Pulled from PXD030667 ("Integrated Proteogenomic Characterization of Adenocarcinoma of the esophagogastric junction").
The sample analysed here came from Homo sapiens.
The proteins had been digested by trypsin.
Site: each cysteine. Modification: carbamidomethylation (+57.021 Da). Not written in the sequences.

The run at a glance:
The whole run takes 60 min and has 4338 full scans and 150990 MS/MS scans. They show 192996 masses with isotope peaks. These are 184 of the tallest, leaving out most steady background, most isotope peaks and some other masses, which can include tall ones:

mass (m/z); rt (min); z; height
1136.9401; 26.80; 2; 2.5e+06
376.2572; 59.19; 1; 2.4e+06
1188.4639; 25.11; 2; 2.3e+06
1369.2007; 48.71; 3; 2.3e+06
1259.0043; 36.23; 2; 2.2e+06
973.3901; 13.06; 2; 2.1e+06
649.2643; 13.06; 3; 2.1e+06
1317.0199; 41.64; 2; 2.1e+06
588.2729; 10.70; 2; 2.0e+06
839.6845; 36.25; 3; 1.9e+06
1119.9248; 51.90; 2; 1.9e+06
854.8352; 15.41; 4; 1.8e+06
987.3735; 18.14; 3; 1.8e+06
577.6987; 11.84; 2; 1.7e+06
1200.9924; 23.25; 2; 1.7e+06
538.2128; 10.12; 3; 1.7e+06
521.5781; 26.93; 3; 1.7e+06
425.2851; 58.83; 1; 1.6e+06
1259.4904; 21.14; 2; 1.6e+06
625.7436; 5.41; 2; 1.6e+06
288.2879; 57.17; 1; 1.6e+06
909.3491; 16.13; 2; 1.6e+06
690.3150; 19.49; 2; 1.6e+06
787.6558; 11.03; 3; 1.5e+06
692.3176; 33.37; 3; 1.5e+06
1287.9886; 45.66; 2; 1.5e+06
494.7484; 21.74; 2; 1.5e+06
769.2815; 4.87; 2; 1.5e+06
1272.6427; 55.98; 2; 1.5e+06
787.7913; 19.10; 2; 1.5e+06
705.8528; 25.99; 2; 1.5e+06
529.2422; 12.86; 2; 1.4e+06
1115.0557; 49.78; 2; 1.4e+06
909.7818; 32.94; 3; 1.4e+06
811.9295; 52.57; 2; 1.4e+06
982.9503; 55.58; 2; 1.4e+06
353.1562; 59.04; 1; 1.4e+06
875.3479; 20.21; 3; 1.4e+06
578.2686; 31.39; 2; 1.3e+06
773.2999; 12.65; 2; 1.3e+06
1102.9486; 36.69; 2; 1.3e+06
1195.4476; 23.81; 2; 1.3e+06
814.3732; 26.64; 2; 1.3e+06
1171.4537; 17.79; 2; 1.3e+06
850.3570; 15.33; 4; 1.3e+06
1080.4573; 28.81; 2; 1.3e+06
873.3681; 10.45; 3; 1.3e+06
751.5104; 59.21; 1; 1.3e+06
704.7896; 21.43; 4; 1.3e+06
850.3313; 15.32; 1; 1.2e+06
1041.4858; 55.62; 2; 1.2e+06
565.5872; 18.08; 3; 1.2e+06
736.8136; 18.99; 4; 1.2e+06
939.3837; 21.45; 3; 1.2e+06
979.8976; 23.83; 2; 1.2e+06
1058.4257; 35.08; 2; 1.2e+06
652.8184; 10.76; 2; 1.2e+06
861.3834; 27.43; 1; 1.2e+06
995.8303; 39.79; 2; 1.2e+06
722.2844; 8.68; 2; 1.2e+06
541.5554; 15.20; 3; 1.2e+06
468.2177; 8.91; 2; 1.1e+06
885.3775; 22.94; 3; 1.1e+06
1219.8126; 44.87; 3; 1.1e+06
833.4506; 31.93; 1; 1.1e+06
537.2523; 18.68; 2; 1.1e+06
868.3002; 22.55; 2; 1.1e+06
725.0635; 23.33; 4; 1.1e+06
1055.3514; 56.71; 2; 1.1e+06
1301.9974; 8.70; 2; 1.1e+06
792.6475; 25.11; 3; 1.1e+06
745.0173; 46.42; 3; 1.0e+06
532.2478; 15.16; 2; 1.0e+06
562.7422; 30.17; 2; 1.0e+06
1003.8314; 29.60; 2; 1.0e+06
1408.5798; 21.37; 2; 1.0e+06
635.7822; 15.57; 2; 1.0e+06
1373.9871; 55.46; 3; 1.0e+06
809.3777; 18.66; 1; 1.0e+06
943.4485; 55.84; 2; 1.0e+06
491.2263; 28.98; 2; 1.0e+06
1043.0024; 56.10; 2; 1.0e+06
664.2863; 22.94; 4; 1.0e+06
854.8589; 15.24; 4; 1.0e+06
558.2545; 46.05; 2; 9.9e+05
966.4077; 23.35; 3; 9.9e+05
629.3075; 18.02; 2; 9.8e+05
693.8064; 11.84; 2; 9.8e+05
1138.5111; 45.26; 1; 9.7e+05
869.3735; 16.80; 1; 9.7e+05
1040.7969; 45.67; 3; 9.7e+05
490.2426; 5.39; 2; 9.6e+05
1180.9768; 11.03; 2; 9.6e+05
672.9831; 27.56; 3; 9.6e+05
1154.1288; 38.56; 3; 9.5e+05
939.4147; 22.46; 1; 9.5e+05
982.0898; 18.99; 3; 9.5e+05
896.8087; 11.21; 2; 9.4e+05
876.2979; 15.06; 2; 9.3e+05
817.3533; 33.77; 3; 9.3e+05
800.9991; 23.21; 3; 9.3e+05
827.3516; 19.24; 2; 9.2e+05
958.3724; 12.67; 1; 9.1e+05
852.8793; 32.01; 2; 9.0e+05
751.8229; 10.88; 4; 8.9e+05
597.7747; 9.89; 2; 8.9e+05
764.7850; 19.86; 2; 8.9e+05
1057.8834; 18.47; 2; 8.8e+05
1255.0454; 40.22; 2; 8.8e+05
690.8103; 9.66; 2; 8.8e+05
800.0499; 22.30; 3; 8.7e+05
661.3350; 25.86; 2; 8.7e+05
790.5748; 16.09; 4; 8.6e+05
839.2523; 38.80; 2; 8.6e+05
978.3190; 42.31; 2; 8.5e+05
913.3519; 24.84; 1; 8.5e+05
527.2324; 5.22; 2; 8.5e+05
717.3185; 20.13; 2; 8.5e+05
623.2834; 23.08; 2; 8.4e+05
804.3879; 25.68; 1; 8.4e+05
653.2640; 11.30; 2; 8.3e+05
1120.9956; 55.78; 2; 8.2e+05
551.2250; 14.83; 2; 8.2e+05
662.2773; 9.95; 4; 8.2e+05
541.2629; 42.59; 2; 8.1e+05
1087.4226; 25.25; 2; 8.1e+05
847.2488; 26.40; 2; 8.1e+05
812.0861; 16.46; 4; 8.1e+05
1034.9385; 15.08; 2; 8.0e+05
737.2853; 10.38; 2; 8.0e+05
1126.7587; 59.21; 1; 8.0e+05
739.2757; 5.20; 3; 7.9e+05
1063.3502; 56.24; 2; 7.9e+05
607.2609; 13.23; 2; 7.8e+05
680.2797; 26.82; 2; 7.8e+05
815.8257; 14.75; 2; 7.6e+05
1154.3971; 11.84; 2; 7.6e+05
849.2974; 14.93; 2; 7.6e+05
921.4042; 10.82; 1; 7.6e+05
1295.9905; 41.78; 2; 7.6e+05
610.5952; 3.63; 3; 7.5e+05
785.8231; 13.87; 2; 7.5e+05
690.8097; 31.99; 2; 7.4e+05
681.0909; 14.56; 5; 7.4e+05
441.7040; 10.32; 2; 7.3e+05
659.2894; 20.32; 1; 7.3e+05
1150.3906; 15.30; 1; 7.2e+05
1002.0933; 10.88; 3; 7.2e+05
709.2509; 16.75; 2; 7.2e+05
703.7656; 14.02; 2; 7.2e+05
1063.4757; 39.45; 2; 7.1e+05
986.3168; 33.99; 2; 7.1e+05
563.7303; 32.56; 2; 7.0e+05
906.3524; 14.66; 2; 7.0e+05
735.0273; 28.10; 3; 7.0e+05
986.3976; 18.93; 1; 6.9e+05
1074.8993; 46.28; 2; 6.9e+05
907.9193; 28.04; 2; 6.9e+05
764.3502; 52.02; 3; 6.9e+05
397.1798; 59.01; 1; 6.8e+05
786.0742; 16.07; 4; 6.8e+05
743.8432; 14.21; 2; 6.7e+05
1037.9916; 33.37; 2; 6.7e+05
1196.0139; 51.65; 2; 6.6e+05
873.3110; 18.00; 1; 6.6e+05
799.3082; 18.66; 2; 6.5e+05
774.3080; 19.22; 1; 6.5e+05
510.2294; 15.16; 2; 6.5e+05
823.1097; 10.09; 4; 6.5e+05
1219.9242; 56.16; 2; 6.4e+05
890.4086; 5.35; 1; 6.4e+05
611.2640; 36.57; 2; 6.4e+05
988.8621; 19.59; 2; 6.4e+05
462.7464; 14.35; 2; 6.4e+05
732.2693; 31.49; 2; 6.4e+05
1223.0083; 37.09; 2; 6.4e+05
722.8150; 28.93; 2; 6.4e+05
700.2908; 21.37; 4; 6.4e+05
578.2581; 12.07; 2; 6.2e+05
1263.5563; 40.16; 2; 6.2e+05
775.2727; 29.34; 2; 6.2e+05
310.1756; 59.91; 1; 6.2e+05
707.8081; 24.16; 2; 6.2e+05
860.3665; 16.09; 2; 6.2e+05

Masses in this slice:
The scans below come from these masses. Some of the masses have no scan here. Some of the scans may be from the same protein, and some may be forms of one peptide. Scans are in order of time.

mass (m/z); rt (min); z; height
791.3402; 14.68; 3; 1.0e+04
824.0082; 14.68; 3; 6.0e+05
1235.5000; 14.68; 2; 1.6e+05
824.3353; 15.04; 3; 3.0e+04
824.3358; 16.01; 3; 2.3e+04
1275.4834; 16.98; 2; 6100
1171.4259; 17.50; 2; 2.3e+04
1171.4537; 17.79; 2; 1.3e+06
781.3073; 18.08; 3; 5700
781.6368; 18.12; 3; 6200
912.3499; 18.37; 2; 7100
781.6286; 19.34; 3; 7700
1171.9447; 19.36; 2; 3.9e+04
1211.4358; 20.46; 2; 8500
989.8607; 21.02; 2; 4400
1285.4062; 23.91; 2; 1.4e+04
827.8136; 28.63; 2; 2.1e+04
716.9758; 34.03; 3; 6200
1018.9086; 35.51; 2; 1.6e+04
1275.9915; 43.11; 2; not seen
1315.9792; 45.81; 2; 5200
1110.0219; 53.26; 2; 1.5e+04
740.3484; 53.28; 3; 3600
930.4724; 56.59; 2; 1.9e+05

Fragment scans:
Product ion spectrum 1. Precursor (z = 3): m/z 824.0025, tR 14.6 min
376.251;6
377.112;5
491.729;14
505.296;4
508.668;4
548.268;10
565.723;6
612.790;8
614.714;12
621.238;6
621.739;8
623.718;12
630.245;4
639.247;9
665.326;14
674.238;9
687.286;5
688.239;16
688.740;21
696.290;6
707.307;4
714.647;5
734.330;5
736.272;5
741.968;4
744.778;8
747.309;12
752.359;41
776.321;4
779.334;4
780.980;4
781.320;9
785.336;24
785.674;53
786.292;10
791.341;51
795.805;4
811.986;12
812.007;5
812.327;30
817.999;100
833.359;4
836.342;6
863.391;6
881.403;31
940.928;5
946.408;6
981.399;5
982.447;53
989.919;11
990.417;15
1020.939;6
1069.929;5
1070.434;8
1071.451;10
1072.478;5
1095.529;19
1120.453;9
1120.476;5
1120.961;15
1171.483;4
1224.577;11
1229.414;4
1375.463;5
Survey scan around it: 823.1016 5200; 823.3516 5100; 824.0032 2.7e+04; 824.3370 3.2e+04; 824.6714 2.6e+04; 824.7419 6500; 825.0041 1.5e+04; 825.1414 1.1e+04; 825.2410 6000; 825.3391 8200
Identified fragments: y3 at 376.251, y4 at 505.296, y5 at 665.326, y6 at 752.359, y7 at 881.403, y8 at 982.447, y8^2+ at 491.729, y9 at 1095.529, y9^2+ at 548.268, y10 at 1224.577, y10^2+ at 612.790, y12^2+ at 734.330, y15^2+ at 946.408, y16^2+ at 989.919, y17^2+ at 1069.929, y18^2+ at 1120.453, y18^3+ at 747.309, b6 at 707.307, b7 at 836.342, b10^2+ at 623.718, b11 at 1375.463, b11^2+ at 688.239, b12^2+ at 744.778, y7-H2O at 863.391, y14-H3PO4^2+ at 833.359, y16-H3PO4^2+ at 940.928, y16-NH3^2+ at 981.399, y17-H3PO4^2+ at 1020.939, y18-H3PO4^2+ at 1071.451, b10-NH3 at 1229.414, b10-H2O^2+ at 614.714, b11-H3PO4^2+ at 639.247, b12-NH3^2+ at 736.272, b13-H2O^2+ at 786.292, precursor-H3PO4^3+ at 791.341, precursor-H2O^3+ at 817.999, int. ESC at 377.112, b11^2+ M+1 at 688.740, y16^2+ M+1 at 990.417, y17^2+ M+1 at 1070.434, y18^2+ M+1 at 1120.961
Proposed peptide: ETTCSKES[Phospho]NEELTESCETKK
Reliability: fairly high
Not ruled out: none close
Protein: Kininogen-1 (KNG1, P01042)

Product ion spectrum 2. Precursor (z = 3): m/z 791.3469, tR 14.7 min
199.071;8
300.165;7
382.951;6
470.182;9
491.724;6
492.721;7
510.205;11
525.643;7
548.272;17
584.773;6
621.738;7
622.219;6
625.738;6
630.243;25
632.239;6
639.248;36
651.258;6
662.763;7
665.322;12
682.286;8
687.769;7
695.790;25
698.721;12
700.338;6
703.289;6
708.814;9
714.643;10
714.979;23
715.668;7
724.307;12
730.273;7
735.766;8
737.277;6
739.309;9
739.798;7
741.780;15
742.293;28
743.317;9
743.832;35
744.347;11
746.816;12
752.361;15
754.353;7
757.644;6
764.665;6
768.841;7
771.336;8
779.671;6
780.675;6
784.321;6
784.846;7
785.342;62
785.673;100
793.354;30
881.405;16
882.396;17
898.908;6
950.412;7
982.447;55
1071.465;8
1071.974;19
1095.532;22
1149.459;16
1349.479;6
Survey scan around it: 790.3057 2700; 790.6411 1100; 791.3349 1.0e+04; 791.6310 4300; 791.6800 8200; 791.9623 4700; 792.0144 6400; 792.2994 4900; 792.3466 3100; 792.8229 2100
Identified fragments: y5 at 665.322, y6 at 752.361, y7 at 881.405, y8 at 982.447, y8^2+ at 491.724, y9 at 1095.532, y9^2+ at 548.272, y13^2+ at 768.841, y18^2+ at 1071.465, y18^3+ at 714.643, b9^2+ at 510.205, b11^2+ at 639.248, b12^2+ at 695.790, b11-H2O^2+ at 630.243, precursor-H2O^3+ at 785.342, precursor-NH3^3+ at 785.673, int. ES[Dehydrated] at 199.071, y18^3+ M+1 at 714.979, y18^2+ M+1 at 1071.974
Proposed peptide: ETTCSKES[Dehydrated]NEELTESCETKK
Reliability: very low
Not ruled out: none close
Protein: Kininogen-1 (KNG1, P01042), if the peptide is right

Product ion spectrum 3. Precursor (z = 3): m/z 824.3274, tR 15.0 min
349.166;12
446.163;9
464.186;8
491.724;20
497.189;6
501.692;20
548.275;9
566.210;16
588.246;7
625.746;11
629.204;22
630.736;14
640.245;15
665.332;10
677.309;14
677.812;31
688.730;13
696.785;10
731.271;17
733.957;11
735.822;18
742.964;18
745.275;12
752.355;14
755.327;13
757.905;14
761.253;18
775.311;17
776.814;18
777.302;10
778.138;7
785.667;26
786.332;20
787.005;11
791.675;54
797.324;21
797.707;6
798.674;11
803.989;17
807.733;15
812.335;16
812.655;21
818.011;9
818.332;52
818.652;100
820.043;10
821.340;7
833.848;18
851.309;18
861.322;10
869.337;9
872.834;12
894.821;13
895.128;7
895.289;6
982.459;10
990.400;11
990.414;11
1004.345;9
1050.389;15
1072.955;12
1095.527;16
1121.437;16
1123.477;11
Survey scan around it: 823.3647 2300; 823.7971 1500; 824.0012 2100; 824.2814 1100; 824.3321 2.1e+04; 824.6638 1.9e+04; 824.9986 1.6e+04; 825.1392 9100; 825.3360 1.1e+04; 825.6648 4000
Identified fragments: y5 at 665.332, y6 at 752.355, y8 at 982.459, y8^2+ at 491.724, y9 at 1095.527, y9^2+ at 548.275, y11^2+ at 677.309, b11^2+ at 688.730, b12^2+ at 745.275, y14-H2O^2+ at 833.848, b14-H2O^2+ at 851.309, b15-H2O^2+ at 894.821, precursor-H3PO4^3+ at 791.675, precursor-H2O^3+ at 818.332, precursor-NH3^3+ at 818.652
Proposed peptide: ET[Phospho]TCSKESN[Deamidated]EELTESCETKK
Reliability: very low
Not ruled out: ETTCS[Phospho]KESNEELTESCETKK as its M+1 isotope - very low; ETTCSKES[Phospho]NEELTESCETKK as its M+1 isotope - very low
Protein: Kininogen-1 (KNG1, P01042), if the peptide is right

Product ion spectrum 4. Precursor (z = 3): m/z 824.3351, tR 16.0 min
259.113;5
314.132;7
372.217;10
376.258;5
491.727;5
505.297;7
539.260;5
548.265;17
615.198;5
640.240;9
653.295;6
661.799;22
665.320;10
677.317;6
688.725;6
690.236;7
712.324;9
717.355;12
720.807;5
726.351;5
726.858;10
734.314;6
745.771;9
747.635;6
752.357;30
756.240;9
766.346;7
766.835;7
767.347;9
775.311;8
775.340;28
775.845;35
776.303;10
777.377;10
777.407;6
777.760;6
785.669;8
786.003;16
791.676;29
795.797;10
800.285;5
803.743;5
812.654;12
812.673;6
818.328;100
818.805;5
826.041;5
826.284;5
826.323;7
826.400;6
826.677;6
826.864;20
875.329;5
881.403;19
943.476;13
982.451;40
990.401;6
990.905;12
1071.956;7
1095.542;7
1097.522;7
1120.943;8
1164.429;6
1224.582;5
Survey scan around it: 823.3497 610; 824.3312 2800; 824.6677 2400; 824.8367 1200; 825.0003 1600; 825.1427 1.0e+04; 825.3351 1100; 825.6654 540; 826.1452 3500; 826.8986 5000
Identified fragments: y3 at 376.258, y4 at 505.297, y5 at 665.320, y6 at 752.357, y7 at 881.403, y8 at 982.451, y8^2+ at 491.727, y9 at 1095.542, y9^2+ at 548.265, y10 at 1224.582, y11^2+ at 677.317, y9-H2O^2+ at 539.260, b3-H2O at 314.132, b10-NH3^2+ at 615.198, precursor-NH3^3+ at 818.328
Proposed peptide: ETTCSKES[Phospho]NEELTESCETKK as its M+1 isotope
Reliability: very low
Not ruled out: ETTCS[Phospho]KESNEELTESCETKK as its M+1 isotope - very low; ET[Phospho]TCSKESNEELTESCETKK as its M+1 isotope - very low; ETT[Phospho]CSKESNEELTESCETKK as its M+1 isotope - very low
Protein: Kininogen-1 (KNG1, P01042)

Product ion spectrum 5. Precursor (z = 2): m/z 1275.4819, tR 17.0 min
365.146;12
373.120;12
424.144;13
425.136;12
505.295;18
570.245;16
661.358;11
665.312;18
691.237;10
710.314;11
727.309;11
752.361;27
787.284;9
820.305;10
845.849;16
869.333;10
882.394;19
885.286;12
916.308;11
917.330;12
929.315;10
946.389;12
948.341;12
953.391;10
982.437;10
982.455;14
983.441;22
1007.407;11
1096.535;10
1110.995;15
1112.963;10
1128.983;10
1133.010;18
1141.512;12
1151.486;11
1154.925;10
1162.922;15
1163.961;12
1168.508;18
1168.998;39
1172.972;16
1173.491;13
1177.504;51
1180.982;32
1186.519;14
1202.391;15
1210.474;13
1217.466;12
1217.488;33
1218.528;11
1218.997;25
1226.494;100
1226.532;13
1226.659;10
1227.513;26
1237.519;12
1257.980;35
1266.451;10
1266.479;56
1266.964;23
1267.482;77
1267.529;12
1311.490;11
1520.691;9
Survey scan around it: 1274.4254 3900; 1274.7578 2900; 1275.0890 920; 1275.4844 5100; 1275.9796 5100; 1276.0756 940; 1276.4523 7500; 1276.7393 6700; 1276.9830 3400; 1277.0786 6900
Identified fragments: y4 at 505.295, y6 at 752.361, y8 at 982.455, y15^2+ at 946.389, b6 at 787.284, b7 at 916.308, precursor-H3PO4^2+ at 1226.494, precursor-H2O^2+ at 1266.479, precursor-NH3^2+ at 1266.964
Proposed peptide: ETTCS[Phospho]KES[Phospho]NEELTESCETKK
Reliability: low
Not ruled out: ETT[Phospho]CSKES[Phospho]NEELTESCETKK - very low; ET[Phospho]TCSKES[Phospho]NEELTESCETKK - very low
Protein: Kininogen-1 (KNG1, P01042)

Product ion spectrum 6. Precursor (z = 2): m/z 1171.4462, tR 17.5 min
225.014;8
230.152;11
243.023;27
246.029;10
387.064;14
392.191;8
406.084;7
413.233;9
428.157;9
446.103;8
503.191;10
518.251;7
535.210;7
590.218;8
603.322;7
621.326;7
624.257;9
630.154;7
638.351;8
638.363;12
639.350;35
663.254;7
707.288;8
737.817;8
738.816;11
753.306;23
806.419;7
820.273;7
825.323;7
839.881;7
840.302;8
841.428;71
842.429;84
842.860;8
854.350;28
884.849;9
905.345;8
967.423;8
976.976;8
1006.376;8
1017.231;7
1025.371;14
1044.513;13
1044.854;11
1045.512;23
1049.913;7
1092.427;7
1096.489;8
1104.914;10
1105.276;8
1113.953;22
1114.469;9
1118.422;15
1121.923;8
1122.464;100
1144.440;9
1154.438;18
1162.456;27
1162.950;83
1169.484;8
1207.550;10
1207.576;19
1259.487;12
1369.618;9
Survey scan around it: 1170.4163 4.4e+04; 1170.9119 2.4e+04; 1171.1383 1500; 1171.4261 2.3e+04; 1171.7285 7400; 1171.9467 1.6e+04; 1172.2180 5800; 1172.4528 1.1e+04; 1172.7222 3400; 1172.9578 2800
Against scan 1, the neutral mass is about 128.11 Da lighter. Moved by the same mass: scan 1's y6 to 624.257 (y5 here), y7 to 753.306 (y6 here), y8 to 854.350 (y7 here), y9 to 967.423 (y8 here), y10 to 1096.489 (y9 here).
Identified fragments: y5 at 624.257, y6 at 753.306, y7 at 854.350, y8 at 967.423, y9 at 1096.489, b6 at 707.288, y2-H2O at 230.152, b8-H3PO4 at 905.345, precursor-H3PO4^2+ at 1122.464, precursor-H2O^2+ at 1162.456, precursor-NH3^2+ at 1162.950
Proposed peptide: ETTCSKES[Phospho]NEELTESCETK
Reliability: low
Not ruled out: ETTCS[Phospho]KESNEELTESCETK - very low; ET[Phospho]TCSKESNEELTESCETK - very low; ETT[Phospho]CSKESNEELTESCETK - very low
Protein: Kininogen-1 (KNG1, P01042)

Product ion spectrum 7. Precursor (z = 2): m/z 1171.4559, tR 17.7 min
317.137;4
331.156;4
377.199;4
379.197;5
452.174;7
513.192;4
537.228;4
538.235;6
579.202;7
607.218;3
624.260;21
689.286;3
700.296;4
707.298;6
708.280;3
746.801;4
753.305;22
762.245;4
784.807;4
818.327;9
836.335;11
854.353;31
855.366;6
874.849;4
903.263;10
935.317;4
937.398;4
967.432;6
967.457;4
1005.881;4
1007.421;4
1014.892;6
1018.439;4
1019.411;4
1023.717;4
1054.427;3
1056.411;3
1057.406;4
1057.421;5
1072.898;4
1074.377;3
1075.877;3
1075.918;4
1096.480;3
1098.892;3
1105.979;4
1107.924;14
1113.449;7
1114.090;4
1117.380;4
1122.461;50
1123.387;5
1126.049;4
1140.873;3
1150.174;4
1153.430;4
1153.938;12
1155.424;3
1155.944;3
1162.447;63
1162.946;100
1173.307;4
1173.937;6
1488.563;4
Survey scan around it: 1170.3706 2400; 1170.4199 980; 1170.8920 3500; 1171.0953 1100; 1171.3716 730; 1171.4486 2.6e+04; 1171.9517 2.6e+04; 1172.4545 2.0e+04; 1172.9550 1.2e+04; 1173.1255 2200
Relative to scan 1, this peptide measures about 128.09 Da lighter. Recurring here: scan 1's b6 and b7. Moved by the same mass: that scan's y4 to 377.199 (y3 here), y5 to 537.228 (y4 here), y6 to 624.260 (y5 here), y7 to 753.305 (y6 here), y8 to 854.353 (y7 here).
Identified fragments: y3 at 377.199, y4 at 537.228, y5 at 624.260, y6 at 753.305, y7 at 854.353, y8 at 967.432, y9 at 1096.480, y16^2+ at 1005.881, y17^2+ at 1056.411, b5 at 579.202, b6 at 707.298, b7 at 836.335, b9 at 1117.380, b12 at 1488.563, y17-H3PO4^2+ at 1007.421, b6-H2O at 689.286, b7-H2O at 818.327, b9-H3PO4 at 1019.411, precursor-H3PO4^2+ at 1122.461, precursor-H2O^2+ at 1162.447, precursor-NH3^2+ at 1162.946
Proposed peptide: ETTCSKES[Phospho]NEELTESCETK
Reliability: high
Not ruled out: none close
Protein: Kininogen-1 (KNG1, P01042)

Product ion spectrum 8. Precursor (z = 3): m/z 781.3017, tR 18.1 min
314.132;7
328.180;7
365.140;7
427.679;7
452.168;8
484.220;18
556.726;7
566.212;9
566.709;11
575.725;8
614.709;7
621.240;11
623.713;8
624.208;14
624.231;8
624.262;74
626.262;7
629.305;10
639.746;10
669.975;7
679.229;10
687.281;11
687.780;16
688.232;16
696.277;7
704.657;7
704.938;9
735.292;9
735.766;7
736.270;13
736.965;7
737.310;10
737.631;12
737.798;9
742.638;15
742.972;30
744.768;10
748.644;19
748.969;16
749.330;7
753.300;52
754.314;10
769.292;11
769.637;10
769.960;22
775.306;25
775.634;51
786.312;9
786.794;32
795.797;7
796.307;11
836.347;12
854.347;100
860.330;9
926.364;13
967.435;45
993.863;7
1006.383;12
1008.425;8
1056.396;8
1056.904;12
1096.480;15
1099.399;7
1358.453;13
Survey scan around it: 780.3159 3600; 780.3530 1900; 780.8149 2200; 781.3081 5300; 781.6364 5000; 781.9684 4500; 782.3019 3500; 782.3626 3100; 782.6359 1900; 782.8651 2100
Identified fragments: y5 at 624.262, y6 at 753.300, y7 at 854.347, y7^2+ at 427.679, y8 at 967.435, y8^2+ at 484.220, y9 at 1096.480, y17^2+ at 1056.396, b7 at 836.347, b10^2+ at 623.713, b11^2+ at 688.232, b12^2+ at 744.768, y6-H2O at 735.292, y6-NH3 at 736.270, b3-H2O at 314.132, b10-H2O^2+ at 614.709, b11-NH3 at 1358.453, b11-H2O^2+ at 679.229, b12-H2O^2+ at 735.766, b13-NH3^2+ at 786.794, precursor-H3PO4^3+ at 748.644, precursor-H2O^3+ at 775.306, precursor-NH3^3+ at 775.634, y17^2+ M+1 at 1056.904
Proposed peptide: ETTCSKES[Phospho]NEELTESCETK
Reliability: very low
Not ruled out: ETTCS[Phospho]KESNEELTESCETK - very low; ETT[Phospho]CSKESNEELTESCETK - very low; ET[Phospho]TCSKESNEELTESCETK - very low
Protein: Kininogen-1 (KNG1, P01042)

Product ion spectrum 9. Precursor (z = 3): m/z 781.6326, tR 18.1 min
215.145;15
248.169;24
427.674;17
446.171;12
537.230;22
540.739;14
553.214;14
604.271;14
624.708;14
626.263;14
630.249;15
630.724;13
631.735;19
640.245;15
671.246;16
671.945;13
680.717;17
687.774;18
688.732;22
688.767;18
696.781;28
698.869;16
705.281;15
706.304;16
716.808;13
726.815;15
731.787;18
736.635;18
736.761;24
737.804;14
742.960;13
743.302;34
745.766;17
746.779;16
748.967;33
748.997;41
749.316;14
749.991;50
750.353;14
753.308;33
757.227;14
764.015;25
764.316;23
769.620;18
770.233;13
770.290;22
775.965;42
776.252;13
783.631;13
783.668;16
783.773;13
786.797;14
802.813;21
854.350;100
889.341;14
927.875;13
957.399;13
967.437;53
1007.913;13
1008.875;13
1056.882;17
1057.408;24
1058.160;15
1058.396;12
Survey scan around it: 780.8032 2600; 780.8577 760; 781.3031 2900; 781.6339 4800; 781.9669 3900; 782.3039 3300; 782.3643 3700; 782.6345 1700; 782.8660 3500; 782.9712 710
Identified fragments: y4 at 537.230, y6 at 753.308, y7 at 854.350, y7^2+ at 427.674, y8 at 967.437, y17^2+ at 1056.882, b11^2+ at 688.732, y10-H2O^2+ at 604.271, y12-H2O^2+ at 705.281, y13-NH3^2+ at 770.290, y16-H2O^2+ at 957.399, y17-H3PO4^2+ at 1007.913, b6-NH3 at 770.233, b12-NH3^2+ at 736.761, b13-H2O^2+ at 786.797, precursor-H3PO4^3+ at 748.967, precursor-NH3^3+ at 775.965
Proposed peptide: ETT[Phospho]CSKESN[Deamidated]EELTESCETK
Reliability: low
Not ruled out: ETTCS[Phospho]KESNEELTESCETK as its M+1 isotope - very low; ETTCSKES[Phospho]NEELTESCETK as its M+1 isotope - very low
Protein: Kininogen-1 (KNG1, P01042), if the peptide is right

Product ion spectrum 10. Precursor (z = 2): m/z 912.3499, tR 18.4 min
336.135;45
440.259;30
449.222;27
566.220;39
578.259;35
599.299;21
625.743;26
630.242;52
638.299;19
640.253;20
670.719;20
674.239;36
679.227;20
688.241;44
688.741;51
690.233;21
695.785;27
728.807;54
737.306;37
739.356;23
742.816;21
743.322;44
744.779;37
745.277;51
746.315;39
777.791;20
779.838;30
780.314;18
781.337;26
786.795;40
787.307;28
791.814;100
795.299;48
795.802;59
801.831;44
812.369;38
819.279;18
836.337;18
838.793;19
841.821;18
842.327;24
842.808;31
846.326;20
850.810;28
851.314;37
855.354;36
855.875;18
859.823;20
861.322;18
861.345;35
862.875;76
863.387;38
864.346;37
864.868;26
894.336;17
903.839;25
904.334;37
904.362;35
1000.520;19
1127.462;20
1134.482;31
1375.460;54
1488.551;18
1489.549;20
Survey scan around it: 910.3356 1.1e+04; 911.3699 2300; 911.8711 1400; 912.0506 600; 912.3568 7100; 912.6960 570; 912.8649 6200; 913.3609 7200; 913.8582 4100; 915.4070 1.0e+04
Relative to scan 7, the neutral mass is about 518.21 Da lighter. The peaks in common include that scan's b7 and b12. Moved by the same mass: that scan's y7 to 336.135 (y3 here), y8 to 449.222 (y4 here), y9 to 578.259 (y5 here).
Identified fragments: y3 at 336.135, y4 at 449.222, y5 at 578.259, b7 at 836.337, b11 at 1375.460, b11^2+ at 688.241, b12 at 1488.551, b12^2+ at 744.779, b13^2+ at 795.299, b14^2+ at 859.823, b11-H2O^2+ at 679.227, b12-H3PO4^2+ at 695.785, b13-H3PO4^2+ at 746.315, b13-NH3^2+ at 786.795, b14-H2O^2+ at 850.810, b14-NH3^2+ at 851.314, precursor-NH3^2+ at 903.839, b11^2+ M+1 at 688.741, b12^2+ M+1 at 745.277, b13^2+ M+1 at 795.802, precursor-NH3^2+ M+1 at 904.334, b12 M+1 at 1489.549
Proposed peptide: ETTCSKES[Phospho]NEELTES
Reliability: low
Not ruled out: none close
Protein: Kininogen-1 (KNG1, P01042), if the peptide is right

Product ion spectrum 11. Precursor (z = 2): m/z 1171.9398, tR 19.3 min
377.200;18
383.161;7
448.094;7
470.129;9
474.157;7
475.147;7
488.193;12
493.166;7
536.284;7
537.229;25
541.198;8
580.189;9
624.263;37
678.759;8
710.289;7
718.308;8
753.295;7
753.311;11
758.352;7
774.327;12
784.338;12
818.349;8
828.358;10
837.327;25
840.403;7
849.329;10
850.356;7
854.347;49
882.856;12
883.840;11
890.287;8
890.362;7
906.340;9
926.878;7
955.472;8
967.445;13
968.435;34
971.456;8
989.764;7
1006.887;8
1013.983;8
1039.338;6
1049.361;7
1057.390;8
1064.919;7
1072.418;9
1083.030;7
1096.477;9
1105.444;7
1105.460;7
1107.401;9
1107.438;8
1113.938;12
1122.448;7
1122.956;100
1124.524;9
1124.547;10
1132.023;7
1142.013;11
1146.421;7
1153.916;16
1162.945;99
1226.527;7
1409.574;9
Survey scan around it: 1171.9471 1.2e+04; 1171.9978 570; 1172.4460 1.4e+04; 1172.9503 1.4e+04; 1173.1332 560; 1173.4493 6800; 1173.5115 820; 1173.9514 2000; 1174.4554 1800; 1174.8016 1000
Identified fragments: y3 at 377.200, y4 at 537.229, y5 at 624.263, y6 at 753.311, y7 at 854.347, y8 at 967.445, y9 at 1096.477, y7-NH3 at 837.327, y12-NH3 at 1409.574, b4-H2O at 474.157, precursor-H3PO4^2+ at 1122.448, precursor-NH3^2+ at 1162.945, precursor-H3PO4^2+ M+1 at 1122.956
Proposed peptide: ETTCS[Phospho]KESNEELTESCETK as its M+1 isotope
Reliability: very low
Not ruled out: ETTCSKES[Phospho]NEELTESCETK as its M+1 isotope - very low; ET[Phospho]TCSKESN[Deamidated]EELTESCETK - very low; ET[Phospho]TCSKESNEELTESCETK as its M+1 isotope - very low
Protein: Kininogen-1 (KNG1, P01042), if the peptide is right

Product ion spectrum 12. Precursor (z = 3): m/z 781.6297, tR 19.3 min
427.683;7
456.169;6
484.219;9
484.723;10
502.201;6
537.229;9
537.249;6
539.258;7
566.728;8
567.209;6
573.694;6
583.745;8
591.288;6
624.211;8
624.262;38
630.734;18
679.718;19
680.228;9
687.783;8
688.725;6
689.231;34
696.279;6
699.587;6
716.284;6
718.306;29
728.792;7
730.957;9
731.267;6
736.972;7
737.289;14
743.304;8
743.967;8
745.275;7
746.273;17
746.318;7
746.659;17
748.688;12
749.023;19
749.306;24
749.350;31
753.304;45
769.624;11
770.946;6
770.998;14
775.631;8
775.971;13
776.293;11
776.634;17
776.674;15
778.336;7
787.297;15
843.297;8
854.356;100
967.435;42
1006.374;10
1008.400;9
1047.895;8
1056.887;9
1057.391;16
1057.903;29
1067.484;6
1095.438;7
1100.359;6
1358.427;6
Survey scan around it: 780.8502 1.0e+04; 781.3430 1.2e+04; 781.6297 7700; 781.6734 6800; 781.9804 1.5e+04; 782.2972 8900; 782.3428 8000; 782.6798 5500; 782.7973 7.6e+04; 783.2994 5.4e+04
Relative to scan 7, this peptide measures about 0.97 Da heavier. Shared peaks include scan 7's y4, y5, y6, y7 and y8.
Identified fragments: y4 at 537.229, y5 at 624.262, y6 at 753.304, y7 at 854.356, y7^2+ at 427.683, y8 at 967.435, y8^2+ at 484.219, b10^2+ at 624.211, b11^2+ at 688.725, b12^2+ at 745.275, y17-NH3^2+ at 1008.400, b9-H2O at 1100.359, b11-H2O at 1358.427, b11-H2O^2+ at 679.718, b11-NH3^2+ at 680.228, b12-H3PO4^2+ at 696.279, b13-NH3^2+ at 787.297, precursor-H2O^3+ at 775.631, precursor-NH3^3+ at 775.971, y8^2+ M+1 at 484.723
Proposed peptide: ET[Phospho]TCSKESN[Deamidated]EELTESCETK
Reliability: fairly high
Not ruled out: none close
Protein: Kininogen-1 (KNG1, P01042)

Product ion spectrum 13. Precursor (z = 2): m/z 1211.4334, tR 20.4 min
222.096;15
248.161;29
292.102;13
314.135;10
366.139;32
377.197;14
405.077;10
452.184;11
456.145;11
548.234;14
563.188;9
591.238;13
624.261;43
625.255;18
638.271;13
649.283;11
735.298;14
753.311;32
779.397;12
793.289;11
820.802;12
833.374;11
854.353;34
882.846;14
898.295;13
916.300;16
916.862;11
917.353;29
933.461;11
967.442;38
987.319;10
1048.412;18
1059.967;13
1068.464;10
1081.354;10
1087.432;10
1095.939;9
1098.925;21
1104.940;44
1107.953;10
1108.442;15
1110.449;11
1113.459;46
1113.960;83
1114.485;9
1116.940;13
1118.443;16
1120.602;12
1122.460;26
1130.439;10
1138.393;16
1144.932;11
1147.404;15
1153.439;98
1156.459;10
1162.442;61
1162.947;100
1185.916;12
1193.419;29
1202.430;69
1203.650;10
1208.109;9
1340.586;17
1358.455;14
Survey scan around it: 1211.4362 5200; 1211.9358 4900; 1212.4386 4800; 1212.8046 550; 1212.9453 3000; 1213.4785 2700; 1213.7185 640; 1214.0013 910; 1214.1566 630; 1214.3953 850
Against scan 7, the neutral mass is about 79.95 Da heavier. Shared peaks include that scan's y3, y5, y6, y7 and y8. Moved by the same mass: scan 7's b7 to 916.300.
Identified fragments: y2 at 248.161, y3 at 377.197, y5 at 624.261, y6 at 753.311, y7 at 854.353, y8 at 967.442, b7 at 916.300, b18^2+ at 1138.393, y6-H2O at 735.298, y14-H3PO4^2+ at 833.374, y15-H3PO4^2+ at 916.862, b3-H2O at 314.135, b7-H2O at 898.295, precursor-H3PO4^2+ at 1162.442, precursor-H2O^2+ at 1202.430, precursor-H3PO4^2+ M+1 at 1162.947
Proposed peptide: ETTCS[Phospho]KES[Phospho]NEELTESCETK
Reliability: fairly high
Not ruled out: none close
Protein: Kininogen-1 (KNG1, P01042)

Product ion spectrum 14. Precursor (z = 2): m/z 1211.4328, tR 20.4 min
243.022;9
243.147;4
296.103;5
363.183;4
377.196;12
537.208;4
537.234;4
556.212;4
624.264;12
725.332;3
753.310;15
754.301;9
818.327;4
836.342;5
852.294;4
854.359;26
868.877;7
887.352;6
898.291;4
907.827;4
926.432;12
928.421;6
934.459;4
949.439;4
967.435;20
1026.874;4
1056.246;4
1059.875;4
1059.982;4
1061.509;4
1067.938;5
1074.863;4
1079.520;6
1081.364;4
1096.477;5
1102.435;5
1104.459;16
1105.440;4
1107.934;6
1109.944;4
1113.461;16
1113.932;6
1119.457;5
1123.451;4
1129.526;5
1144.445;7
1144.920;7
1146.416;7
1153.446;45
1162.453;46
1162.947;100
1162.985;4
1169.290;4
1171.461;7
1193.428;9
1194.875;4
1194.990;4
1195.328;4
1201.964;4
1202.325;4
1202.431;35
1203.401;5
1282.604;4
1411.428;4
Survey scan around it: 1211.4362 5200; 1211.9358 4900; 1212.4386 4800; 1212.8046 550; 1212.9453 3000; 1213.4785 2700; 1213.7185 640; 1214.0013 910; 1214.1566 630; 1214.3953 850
Identified fragments: y3 at 377.196, y4 at 537.234, y5 at 624.264, y6 at 753.310, y7 at 854.359, y8 at 967.435, y9 at 1096.477, y7-H2O at 836.342, y8-H2O at 949.439, b7-H3PO4 at 818.327, b7-H2O at 898.291, precursor-H3PO4^2+ at 1162.453, precursor-H2O^2+ at 1202.431, precursor-H3PO4^2+ M+1 at 1162.947
Proposed peptide: ET[Phospho]TCSKES[Phospho]NEELTESCETK
Reliability: very low
Not ruled out: ETTCS[Phospho]KES[Phospho]NEELTESCETK - very low; ETT[Phospho]CSKES[Phospho]NEELTESCETK - very low
Protein: Kininogen-1 (KNG1, P01042)

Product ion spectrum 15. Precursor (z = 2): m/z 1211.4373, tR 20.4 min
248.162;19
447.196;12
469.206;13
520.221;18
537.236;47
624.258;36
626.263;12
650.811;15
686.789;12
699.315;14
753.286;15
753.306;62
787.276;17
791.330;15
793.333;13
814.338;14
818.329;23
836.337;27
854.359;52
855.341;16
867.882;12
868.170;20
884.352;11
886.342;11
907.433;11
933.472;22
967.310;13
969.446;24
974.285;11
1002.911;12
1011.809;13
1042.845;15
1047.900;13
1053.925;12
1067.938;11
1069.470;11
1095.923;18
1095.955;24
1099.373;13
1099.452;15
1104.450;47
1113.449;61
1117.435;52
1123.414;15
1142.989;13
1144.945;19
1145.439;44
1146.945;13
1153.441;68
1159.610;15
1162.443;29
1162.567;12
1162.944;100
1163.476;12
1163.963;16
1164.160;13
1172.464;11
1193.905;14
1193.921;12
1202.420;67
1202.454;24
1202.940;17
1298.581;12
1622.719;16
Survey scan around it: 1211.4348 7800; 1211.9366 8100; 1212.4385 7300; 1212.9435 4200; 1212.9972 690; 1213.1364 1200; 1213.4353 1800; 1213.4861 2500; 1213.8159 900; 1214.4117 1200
Identified fragments: y2 at 248.162, y4 at 537.236, y5 at 624.258, y6 at 753.306, y7 at 854.359, b6 at 787.276, y7-H2O at 836.337, b7-H3PO4 at 818.329, b9-H3PO4 at 1099.373, precursor-H3PO4^2+ at 1162.443, precursor-H2O^2+ at 1202.420, precursor-NH3^2+ at 1202.940
Proposed peptide: ETTCS[Phospho]KES[Phospho]NEELTESCETK
Reliability: low
Not ruled out: ET[Phospho]TCSKES[Phospho]NEELTESCETK - very low; ETT[Phospho]CSKES[Phospho]NEELTESCETK - very low
Protein: Kininogen-1 (KNG1, P01042)

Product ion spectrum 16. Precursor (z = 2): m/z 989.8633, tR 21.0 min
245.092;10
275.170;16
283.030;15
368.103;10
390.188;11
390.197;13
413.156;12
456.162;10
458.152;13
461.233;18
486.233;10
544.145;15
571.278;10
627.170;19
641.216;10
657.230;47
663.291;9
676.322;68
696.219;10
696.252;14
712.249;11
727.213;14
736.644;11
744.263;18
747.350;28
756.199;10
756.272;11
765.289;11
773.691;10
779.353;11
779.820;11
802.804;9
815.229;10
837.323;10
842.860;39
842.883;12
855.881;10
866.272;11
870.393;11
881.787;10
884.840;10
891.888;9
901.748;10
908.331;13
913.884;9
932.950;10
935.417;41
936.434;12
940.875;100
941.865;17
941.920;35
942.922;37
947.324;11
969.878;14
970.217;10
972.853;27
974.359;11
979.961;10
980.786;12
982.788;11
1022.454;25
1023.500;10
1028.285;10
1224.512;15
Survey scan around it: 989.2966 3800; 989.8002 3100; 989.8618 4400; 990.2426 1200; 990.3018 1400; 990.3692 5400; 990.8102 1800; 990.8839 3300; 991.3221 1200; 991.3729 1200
Identified fragments: y2 at 275.170, y3 at 390.197, y4 at 461.233, y6 at 676.322, y7 at 747.350, y9 at 935.417, y10 at 1022.454, y12 at 1224.512, y5-H2O at 571.278, b6-H3PO4 at 657.230, b7-H3PO4 at 744.263, precursor-H3PO4^2+ at 940.875
Proposed peptide: IDS[Phospho]DDESDSGMASQADQK
Reliability: fairly high
Not ruled out: none close
Protein: Anaphase-promoting complex subunit 2 (ANAPC2, Q9UJX6)

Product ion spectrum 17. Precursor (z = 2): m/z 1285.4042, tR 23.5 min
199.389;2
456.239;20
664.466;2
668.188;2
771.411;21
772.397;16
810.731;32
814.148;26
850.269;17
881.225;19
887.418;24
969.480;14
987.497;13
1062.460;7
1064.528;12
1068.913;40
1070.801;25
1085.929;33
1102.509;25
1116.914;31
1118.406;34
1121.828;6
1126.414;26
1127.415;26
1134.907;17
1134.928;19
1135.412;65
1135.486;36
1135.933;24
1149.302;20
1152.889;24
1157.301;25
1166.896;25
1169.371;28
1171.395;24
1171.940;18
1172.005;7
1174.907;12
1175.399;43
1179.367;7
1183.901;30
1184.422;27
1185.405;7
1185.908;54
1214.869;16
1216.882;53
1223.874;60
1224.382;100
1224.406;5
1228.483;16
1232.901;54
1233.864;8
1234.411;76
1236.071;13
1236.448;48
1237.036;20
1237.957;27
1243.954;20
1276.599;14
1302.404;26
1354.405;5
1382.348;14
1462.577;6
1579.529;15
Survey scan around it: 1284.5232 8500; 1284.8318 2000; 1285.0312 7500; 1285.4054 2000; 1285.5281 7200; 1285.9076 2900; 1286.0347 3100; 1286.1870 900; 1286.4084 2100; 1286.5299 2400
Identified fragments: none
Proposed peptide: no peptide assigned

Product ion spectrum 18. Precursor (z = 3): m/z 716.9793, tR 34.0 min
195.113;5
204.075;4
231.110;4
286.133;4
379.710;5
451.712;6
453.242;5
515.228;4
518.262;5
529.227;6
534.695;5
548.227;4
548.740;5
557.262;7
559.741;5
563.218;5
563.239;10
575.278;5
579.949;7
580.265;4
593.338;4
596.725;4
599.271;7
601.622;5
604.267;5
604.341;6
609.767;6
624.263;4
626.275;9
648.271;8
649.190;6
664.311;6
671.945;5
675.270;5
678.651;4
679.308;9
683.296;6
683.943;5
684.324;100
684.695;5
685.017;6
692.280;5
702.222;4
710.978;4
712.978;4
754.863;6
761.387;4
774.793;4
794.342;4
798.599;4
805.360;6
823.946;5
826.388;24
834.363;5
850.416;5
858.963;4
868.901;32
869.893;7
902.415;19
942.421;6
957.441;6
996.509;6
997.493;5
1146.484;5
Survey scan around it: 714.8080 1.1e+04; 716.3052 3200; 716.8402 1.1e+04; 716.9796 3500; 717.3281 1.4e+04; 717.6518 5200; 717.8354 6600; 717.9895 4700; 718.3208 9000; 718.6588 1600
Identified fragments: y5 at 563.239, y6 at 692.280, y7 at 805.360, y8 at 902.415, y8^2+ at 451.712, y10 at 1146.484, y15^2+ at 869.893, y16^3+ at 599.271, b6 at 649.190, b10^2+ at 559.741, b11^2+ at 624.263, b9-H3PO4^2+ at 453.242, b11-H3PO4^2+ at 575.278, precursor-H3PO4^3+ at 684.324, precursor-H2O^3+ at 710.978
Proposed peptide: HESGAS[Phospho]IKIDEPLEGSEDR
Reliability: medium
Not ruled out: HES[Phospho]GASIKIDEPLEGSEDR - very low
Protein: Heterogeneous nuclear ribonucleoprotein K (HNRNPK, P61978)

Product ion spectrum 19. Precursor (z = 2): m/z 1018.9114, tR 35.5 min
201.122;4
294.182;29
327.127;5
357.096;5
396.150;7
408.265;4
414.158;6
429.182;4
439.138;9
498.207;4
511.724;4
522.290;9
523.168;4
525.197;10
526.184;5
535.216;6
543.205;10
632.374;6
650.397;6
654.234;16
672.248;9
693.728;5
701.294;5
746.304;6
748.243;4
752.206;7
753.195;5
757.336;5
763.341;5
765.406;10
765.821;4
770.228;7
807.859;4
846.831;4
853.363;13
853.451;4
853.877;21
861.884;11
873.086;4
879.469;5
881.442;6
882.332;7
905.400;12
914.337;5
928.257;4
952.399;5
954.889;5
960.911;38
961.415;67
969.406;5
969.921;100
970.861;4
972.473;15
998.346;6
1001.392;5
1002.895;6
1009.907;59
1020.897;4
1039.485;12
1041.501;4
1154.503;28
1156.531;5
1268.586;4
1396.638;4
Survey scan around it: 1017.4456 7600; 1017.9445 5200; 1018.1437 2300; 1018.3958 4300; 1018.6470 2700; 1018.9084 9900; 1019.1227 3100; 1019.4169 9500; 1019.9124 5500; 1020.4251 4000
Identified fragments: y2 at 294.182, y4 at 522.290, y5 at 650.397, y6 at 765.406, y7 at 879.469, y8 at 1039.485, y9 at 1154.503, y11 at 1396.638, y12^2+ at 763.341, y13^2+ at 846.831, b6 at 770.228, b8 at 998.346, y5-H2O at 632.374, y8-NH3^2+ at 511.724, y14-H3PO4^2+ at 861.884, y15-H3PO4^2+ at 905.400, b3-H2O at 327.127, b4-H3PO4 at 414.158, b5-H3PO4 at 543.205, b6-H3PO4 at 672.248, b6-H2O at 752.206, b6-NH3 at 753.195, precursor-H3PO4^2+ at 969.921, precursor-H2O^2+ at 1009.907
Proposed peptide: ESQS[Phospho]EEIDCNDKDLFK
Reliability: fairly high
Not ruled out: none close
Protein: Kininogen-1 (KNG1, P01042)

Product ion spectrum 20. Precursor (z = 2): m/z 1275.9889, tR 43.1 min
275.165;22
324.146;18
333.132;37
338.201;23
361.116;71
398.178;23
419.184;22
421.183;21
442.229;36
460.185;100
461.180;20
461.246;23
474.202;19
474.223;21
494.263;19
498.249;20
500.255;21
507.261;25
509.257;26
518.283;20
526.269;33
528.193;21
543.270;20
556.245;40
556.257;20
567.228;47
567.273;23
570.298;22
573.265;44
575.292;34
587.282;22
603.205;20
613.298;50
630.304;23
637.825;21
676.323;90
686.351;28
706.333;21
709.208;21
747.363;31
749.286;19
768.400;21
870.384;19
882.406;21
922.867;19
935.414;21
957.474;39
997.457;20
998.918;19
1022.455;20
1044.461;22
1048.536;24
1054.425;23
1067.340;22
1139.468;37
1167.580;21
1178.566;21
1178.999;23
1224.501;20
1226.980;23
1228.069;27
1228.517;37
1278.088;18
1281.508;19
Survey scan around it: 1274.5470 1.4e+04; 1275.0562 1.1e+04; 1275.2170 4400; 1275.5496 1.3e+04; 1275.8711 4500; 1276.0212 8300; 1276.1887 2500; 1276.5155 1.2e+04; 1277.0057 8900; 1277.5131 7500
Compared with scan 16, this peptide measures about 572.25 Da heavier. Shared peaks include scan 16's y6, y7, y9, y10 and y12.
Identified fragments: y6 at 676.323, y7 at 747.363, y9 at 935.414, y10 at 1022.455, y12 at 1224.501, b3 at 361.116, b4 at 460.185, b5 at 573.265, b6 at 686.351, b5-NH3 at 556.245
Proposed peptide: DNMVLIDS[Phospho]DDESDSGMASQADQK
Reliability: medium
Not ruled out: DNMVLIDSDDES[Phospho]DSGMASQADQK - very low
Protein: Anaphase-promoting complex subunit 2 (ANAPC2, Q9UJX6)

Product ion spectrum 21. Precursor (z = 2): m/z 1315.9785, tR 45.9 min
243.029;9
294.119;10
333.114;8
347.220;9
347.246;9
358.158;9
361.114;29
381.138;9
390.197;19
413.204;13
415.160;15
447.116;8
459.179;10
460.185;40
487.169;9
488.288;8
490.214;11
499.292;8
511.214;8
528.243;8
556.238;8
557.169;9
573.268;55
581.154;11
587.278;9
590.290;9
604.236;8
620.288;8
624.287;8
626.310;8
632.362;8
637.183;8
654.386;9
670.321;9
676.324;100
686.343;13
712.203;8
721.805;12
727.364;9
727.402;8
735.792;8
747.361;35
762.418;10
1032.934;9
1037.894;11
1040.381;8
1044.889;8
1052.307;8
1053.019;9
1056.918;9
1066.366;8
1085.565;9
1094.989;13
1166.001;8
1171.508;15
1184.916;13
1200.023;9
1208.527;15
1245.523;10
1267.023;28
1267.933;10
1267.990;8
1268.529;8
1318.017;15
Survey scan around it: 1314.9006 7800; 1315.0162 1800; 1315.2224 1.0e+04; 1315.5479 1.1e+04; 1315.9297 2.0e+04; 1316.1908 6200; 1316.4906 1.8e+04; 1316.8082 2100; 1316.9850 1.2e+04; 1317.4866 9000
Against scan 16, the neutral mass is about 652.23 Da heavier. Recurring here: that scan's y3, y6 and y7.
Identified fragments: y3 at 390.197, y6 at 676.324, y7 at 747.361, b3 at 361.114, b4 at 460.185, b5 at 573.268, b5-NH3 at 556.238
Proposed peptide: DNMVLIDSDDES[Phospho]DS[Phospho]GMASQADQK
Reliability: low
Not ruled out: DNMVLIDS[Phospho]DDESDS[Phospho]GMASQADQK - very low; DNMVLIDS[Phospho]DDES[Phospho]DSGMASQADQK - very low
Protein: Anaphase-promoting complex subunit 2 (ANAPC2, Q9UJX6)

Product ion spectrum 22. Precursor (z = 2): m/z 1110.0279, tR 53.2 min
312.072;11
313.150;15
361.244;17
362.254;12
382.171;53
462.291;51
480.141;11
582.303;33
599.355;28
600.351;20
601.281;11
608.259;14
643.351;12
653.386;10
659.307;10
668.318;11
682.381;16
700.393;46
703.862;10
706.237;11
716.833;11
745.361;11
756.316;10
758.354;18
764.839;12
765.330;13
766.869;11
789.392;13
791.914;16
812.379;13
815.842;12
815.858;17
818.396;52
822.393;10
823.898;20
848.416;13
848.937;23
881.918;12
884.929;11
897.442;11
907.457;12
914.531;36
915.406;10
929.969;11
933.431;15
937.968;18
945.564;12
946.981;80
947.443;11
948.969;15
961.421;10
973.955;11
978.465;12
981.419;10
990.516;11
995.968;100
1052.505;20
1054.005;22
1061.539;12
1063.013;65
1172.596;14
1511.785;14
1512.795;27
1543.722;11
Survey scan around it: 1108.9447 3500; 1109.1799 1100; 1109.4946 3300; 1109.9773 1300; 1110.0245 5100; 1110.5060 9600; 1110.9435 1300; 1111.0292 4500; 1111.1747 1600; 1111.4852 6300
Identified fragments: y3 at 361.244, y4 at 462.291, y5 at 599.355, y6 at 700.393, y8 at 914.531, y10 at 1172.596, y11^2+ at 643.351, y13 at 1511.785, y16^2+ at 947.443, y17^2+ at 995.968, y18^2+ at 1052.505, y6-H2O at 682.381, y17-H3PO4^2+ at 946.981, int. PTN at 313.150, int. PTNS[Phospho]PE at 706.237
Proposed peptide: DIPTNS[Phospho]PELEETLTHTITK
Reliability: fairly high
Not ruled out: DIPT[Phospho]NSPELEETLTHTITK - very low
Protein: Kininogen-1 (KNG1, P01042)

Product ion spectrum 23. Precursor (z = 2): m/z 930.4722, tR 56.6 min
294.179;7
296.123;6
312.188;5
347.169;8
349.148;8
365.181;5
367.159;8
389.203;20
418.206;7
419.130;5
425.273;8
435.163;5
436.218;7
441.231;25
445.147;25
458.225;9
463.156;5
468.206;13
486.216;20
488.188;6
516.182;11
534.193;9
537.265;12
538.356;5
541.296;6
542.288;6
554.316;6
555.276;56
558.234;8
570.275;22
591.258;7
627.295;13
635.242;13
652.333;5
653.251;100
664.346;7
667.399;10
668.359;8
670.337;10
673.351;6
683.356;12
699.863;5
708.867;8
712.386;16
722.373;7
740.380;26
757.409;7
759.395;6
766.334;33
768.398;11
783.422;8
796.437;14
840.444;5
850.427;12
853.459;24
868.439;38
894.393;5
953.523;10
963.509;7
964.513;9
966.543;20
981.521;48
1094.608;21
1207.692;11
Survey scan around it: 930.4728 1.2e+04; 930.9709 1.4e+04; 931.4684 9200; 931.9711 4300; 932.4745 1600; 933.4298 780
Identified fragments: y4 at 389.203, y6 at 653.251, y7 at 766.334, y8 at 894.393, b4 at 425.273, b5 at 538.356, b6 at 667.399, b7 at 796.437, b8 at 853.459, b9 at 966.543, b10 at 1094.608, b11 at 1207.692, y5-H3PO4 at 458.225, y6-H3PO4 at 555.276, y6-H2O at 635.242, y7-H3PO4 at 668.359, int. IPT-H2O at 294.179, int. IPT at 312.188, int. PTLE at 441.231, int. PS[Phospho]PT at 463.156, int. PS[Phospho]PTA at 534.193, int. PTLEE at 570.275, int. PTLEEG at 627.295
Proposed peptide: IIPTLEEGLQLPS[Phospho]PTAT
Reliability: high
Not ruled out: none close
Protein: Heterogeneous nuclear ribonucleoprotein K (HNRNPK, P61978)

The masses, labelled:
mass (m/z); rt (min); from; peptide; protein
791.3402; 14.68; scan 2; ETTCSKES[Dehydrated]NEELTESCETKK (only a guess); KNG1, if the peptide is right
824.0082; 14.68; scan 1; ETTCSKES[Phospho]NEELTESCETKK; KNG1
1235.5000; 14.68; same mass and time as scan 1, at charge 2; ETTCSKES[Phospho]NEELTESCETKK; KNG1
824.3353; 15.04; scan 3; ET[Phospho]TCSKESN[Deamidated]EELTESCETKK (only a guess); KNG1, if the peptide is right
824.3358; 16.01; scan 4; ETTCSKES[Phospho]NEELTESCETKK as its M+1 isotope (site uncertain); KNG1
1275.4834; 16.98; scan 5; ETTCS[Phospho]KES[Phospho]NEELTESCETKK (site uncertain); KNG1
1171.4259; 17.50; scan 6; ETTCSKES[Phospho]NEELTESCETK (site uncertain); KNG1
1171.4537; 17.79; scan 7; ETTCSKES[Phospho]NEELTESCETK; KNG1
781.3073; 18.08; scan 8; ETTCSKES[Phospho]NEELTESCETK (site uncertain); KNG1
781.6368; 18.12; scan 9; ETT[Phospho]CSKESN[Deamidated]EELTESCETK (only a guess); KNG1, if the peptide is right
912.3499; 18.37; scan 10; ETTCSKES[Phospho]NEELTES (uncertain); KNG1, if the peptide is right
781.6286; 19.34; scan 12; ET[Phospho]TCSKESN[Deamidated]EELTESCETK; KNG1
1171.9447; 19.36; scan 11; ETTCS[Phospho]KESNEELTESCETK as its M+1 isotope (only a guess); KNG1, if the peptide is right
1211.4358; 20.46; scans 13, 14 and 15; ETTCS[Phospho]KES[Phospho]NEELTESCETK; KNG1
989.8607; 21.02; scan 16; IDS[Phospho]DDESDSGMASQADQK; ANAPC2
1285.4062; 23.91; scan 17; unlabelled; -
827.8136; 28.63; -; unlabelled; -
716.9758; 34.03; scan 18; HESGAS[Phospho]IKIDEPLEGSEDR (site uncertain); HNRNPK
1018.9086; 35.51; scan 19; ESQS[Phospho]EEIDCNDKDLFK; KNG1
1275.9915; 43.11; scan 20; DNMVLIDS[Phospho]DDESDSGMASQADQK (site uncertain); ANAPC2
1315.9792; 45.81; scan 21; DNMVLIDSDDES[Phospho]DS[Phospho]GMASQADQK (site uncertain); ANAPC2
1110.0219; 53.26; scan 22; DIPTNS[Phospho]PELEETLTHTITK (site uncertain); KNG1
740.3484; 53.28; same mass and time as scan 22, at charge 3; DIPTNS[Phospho]PELEETLTHTITK (site uncertain); KNG1
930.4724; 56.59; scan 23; IIPTLEEGLQLPS[Phospho]PTAT; HNRNPK

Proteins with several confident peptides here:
- Scans 1, 4, 5, 6, 7, 8, 12, 13, 14, 15, 19 and 22: 4 peptides of Kininogen-1 (KNG1, P01042). These scans cover residues 20-35, 270-288 and 325-344 of its 644 residues. Scans 2, 3, 9, 10 and 11 may belong here too.
- Scans 16, 20 and 21: 2 peptides of Anaphase-promoting complex subunit 2 (ANAPC2, Q9UJX6). These scans cover residues 725-747 of its 822 residues.
- Scans 18 and 23: 2 peptides of Heterogeneous nuclear ribonucleoprotein K (HNRNPK, P61978). These scans cover residues 104-120 and 415-433 of its 463 residues.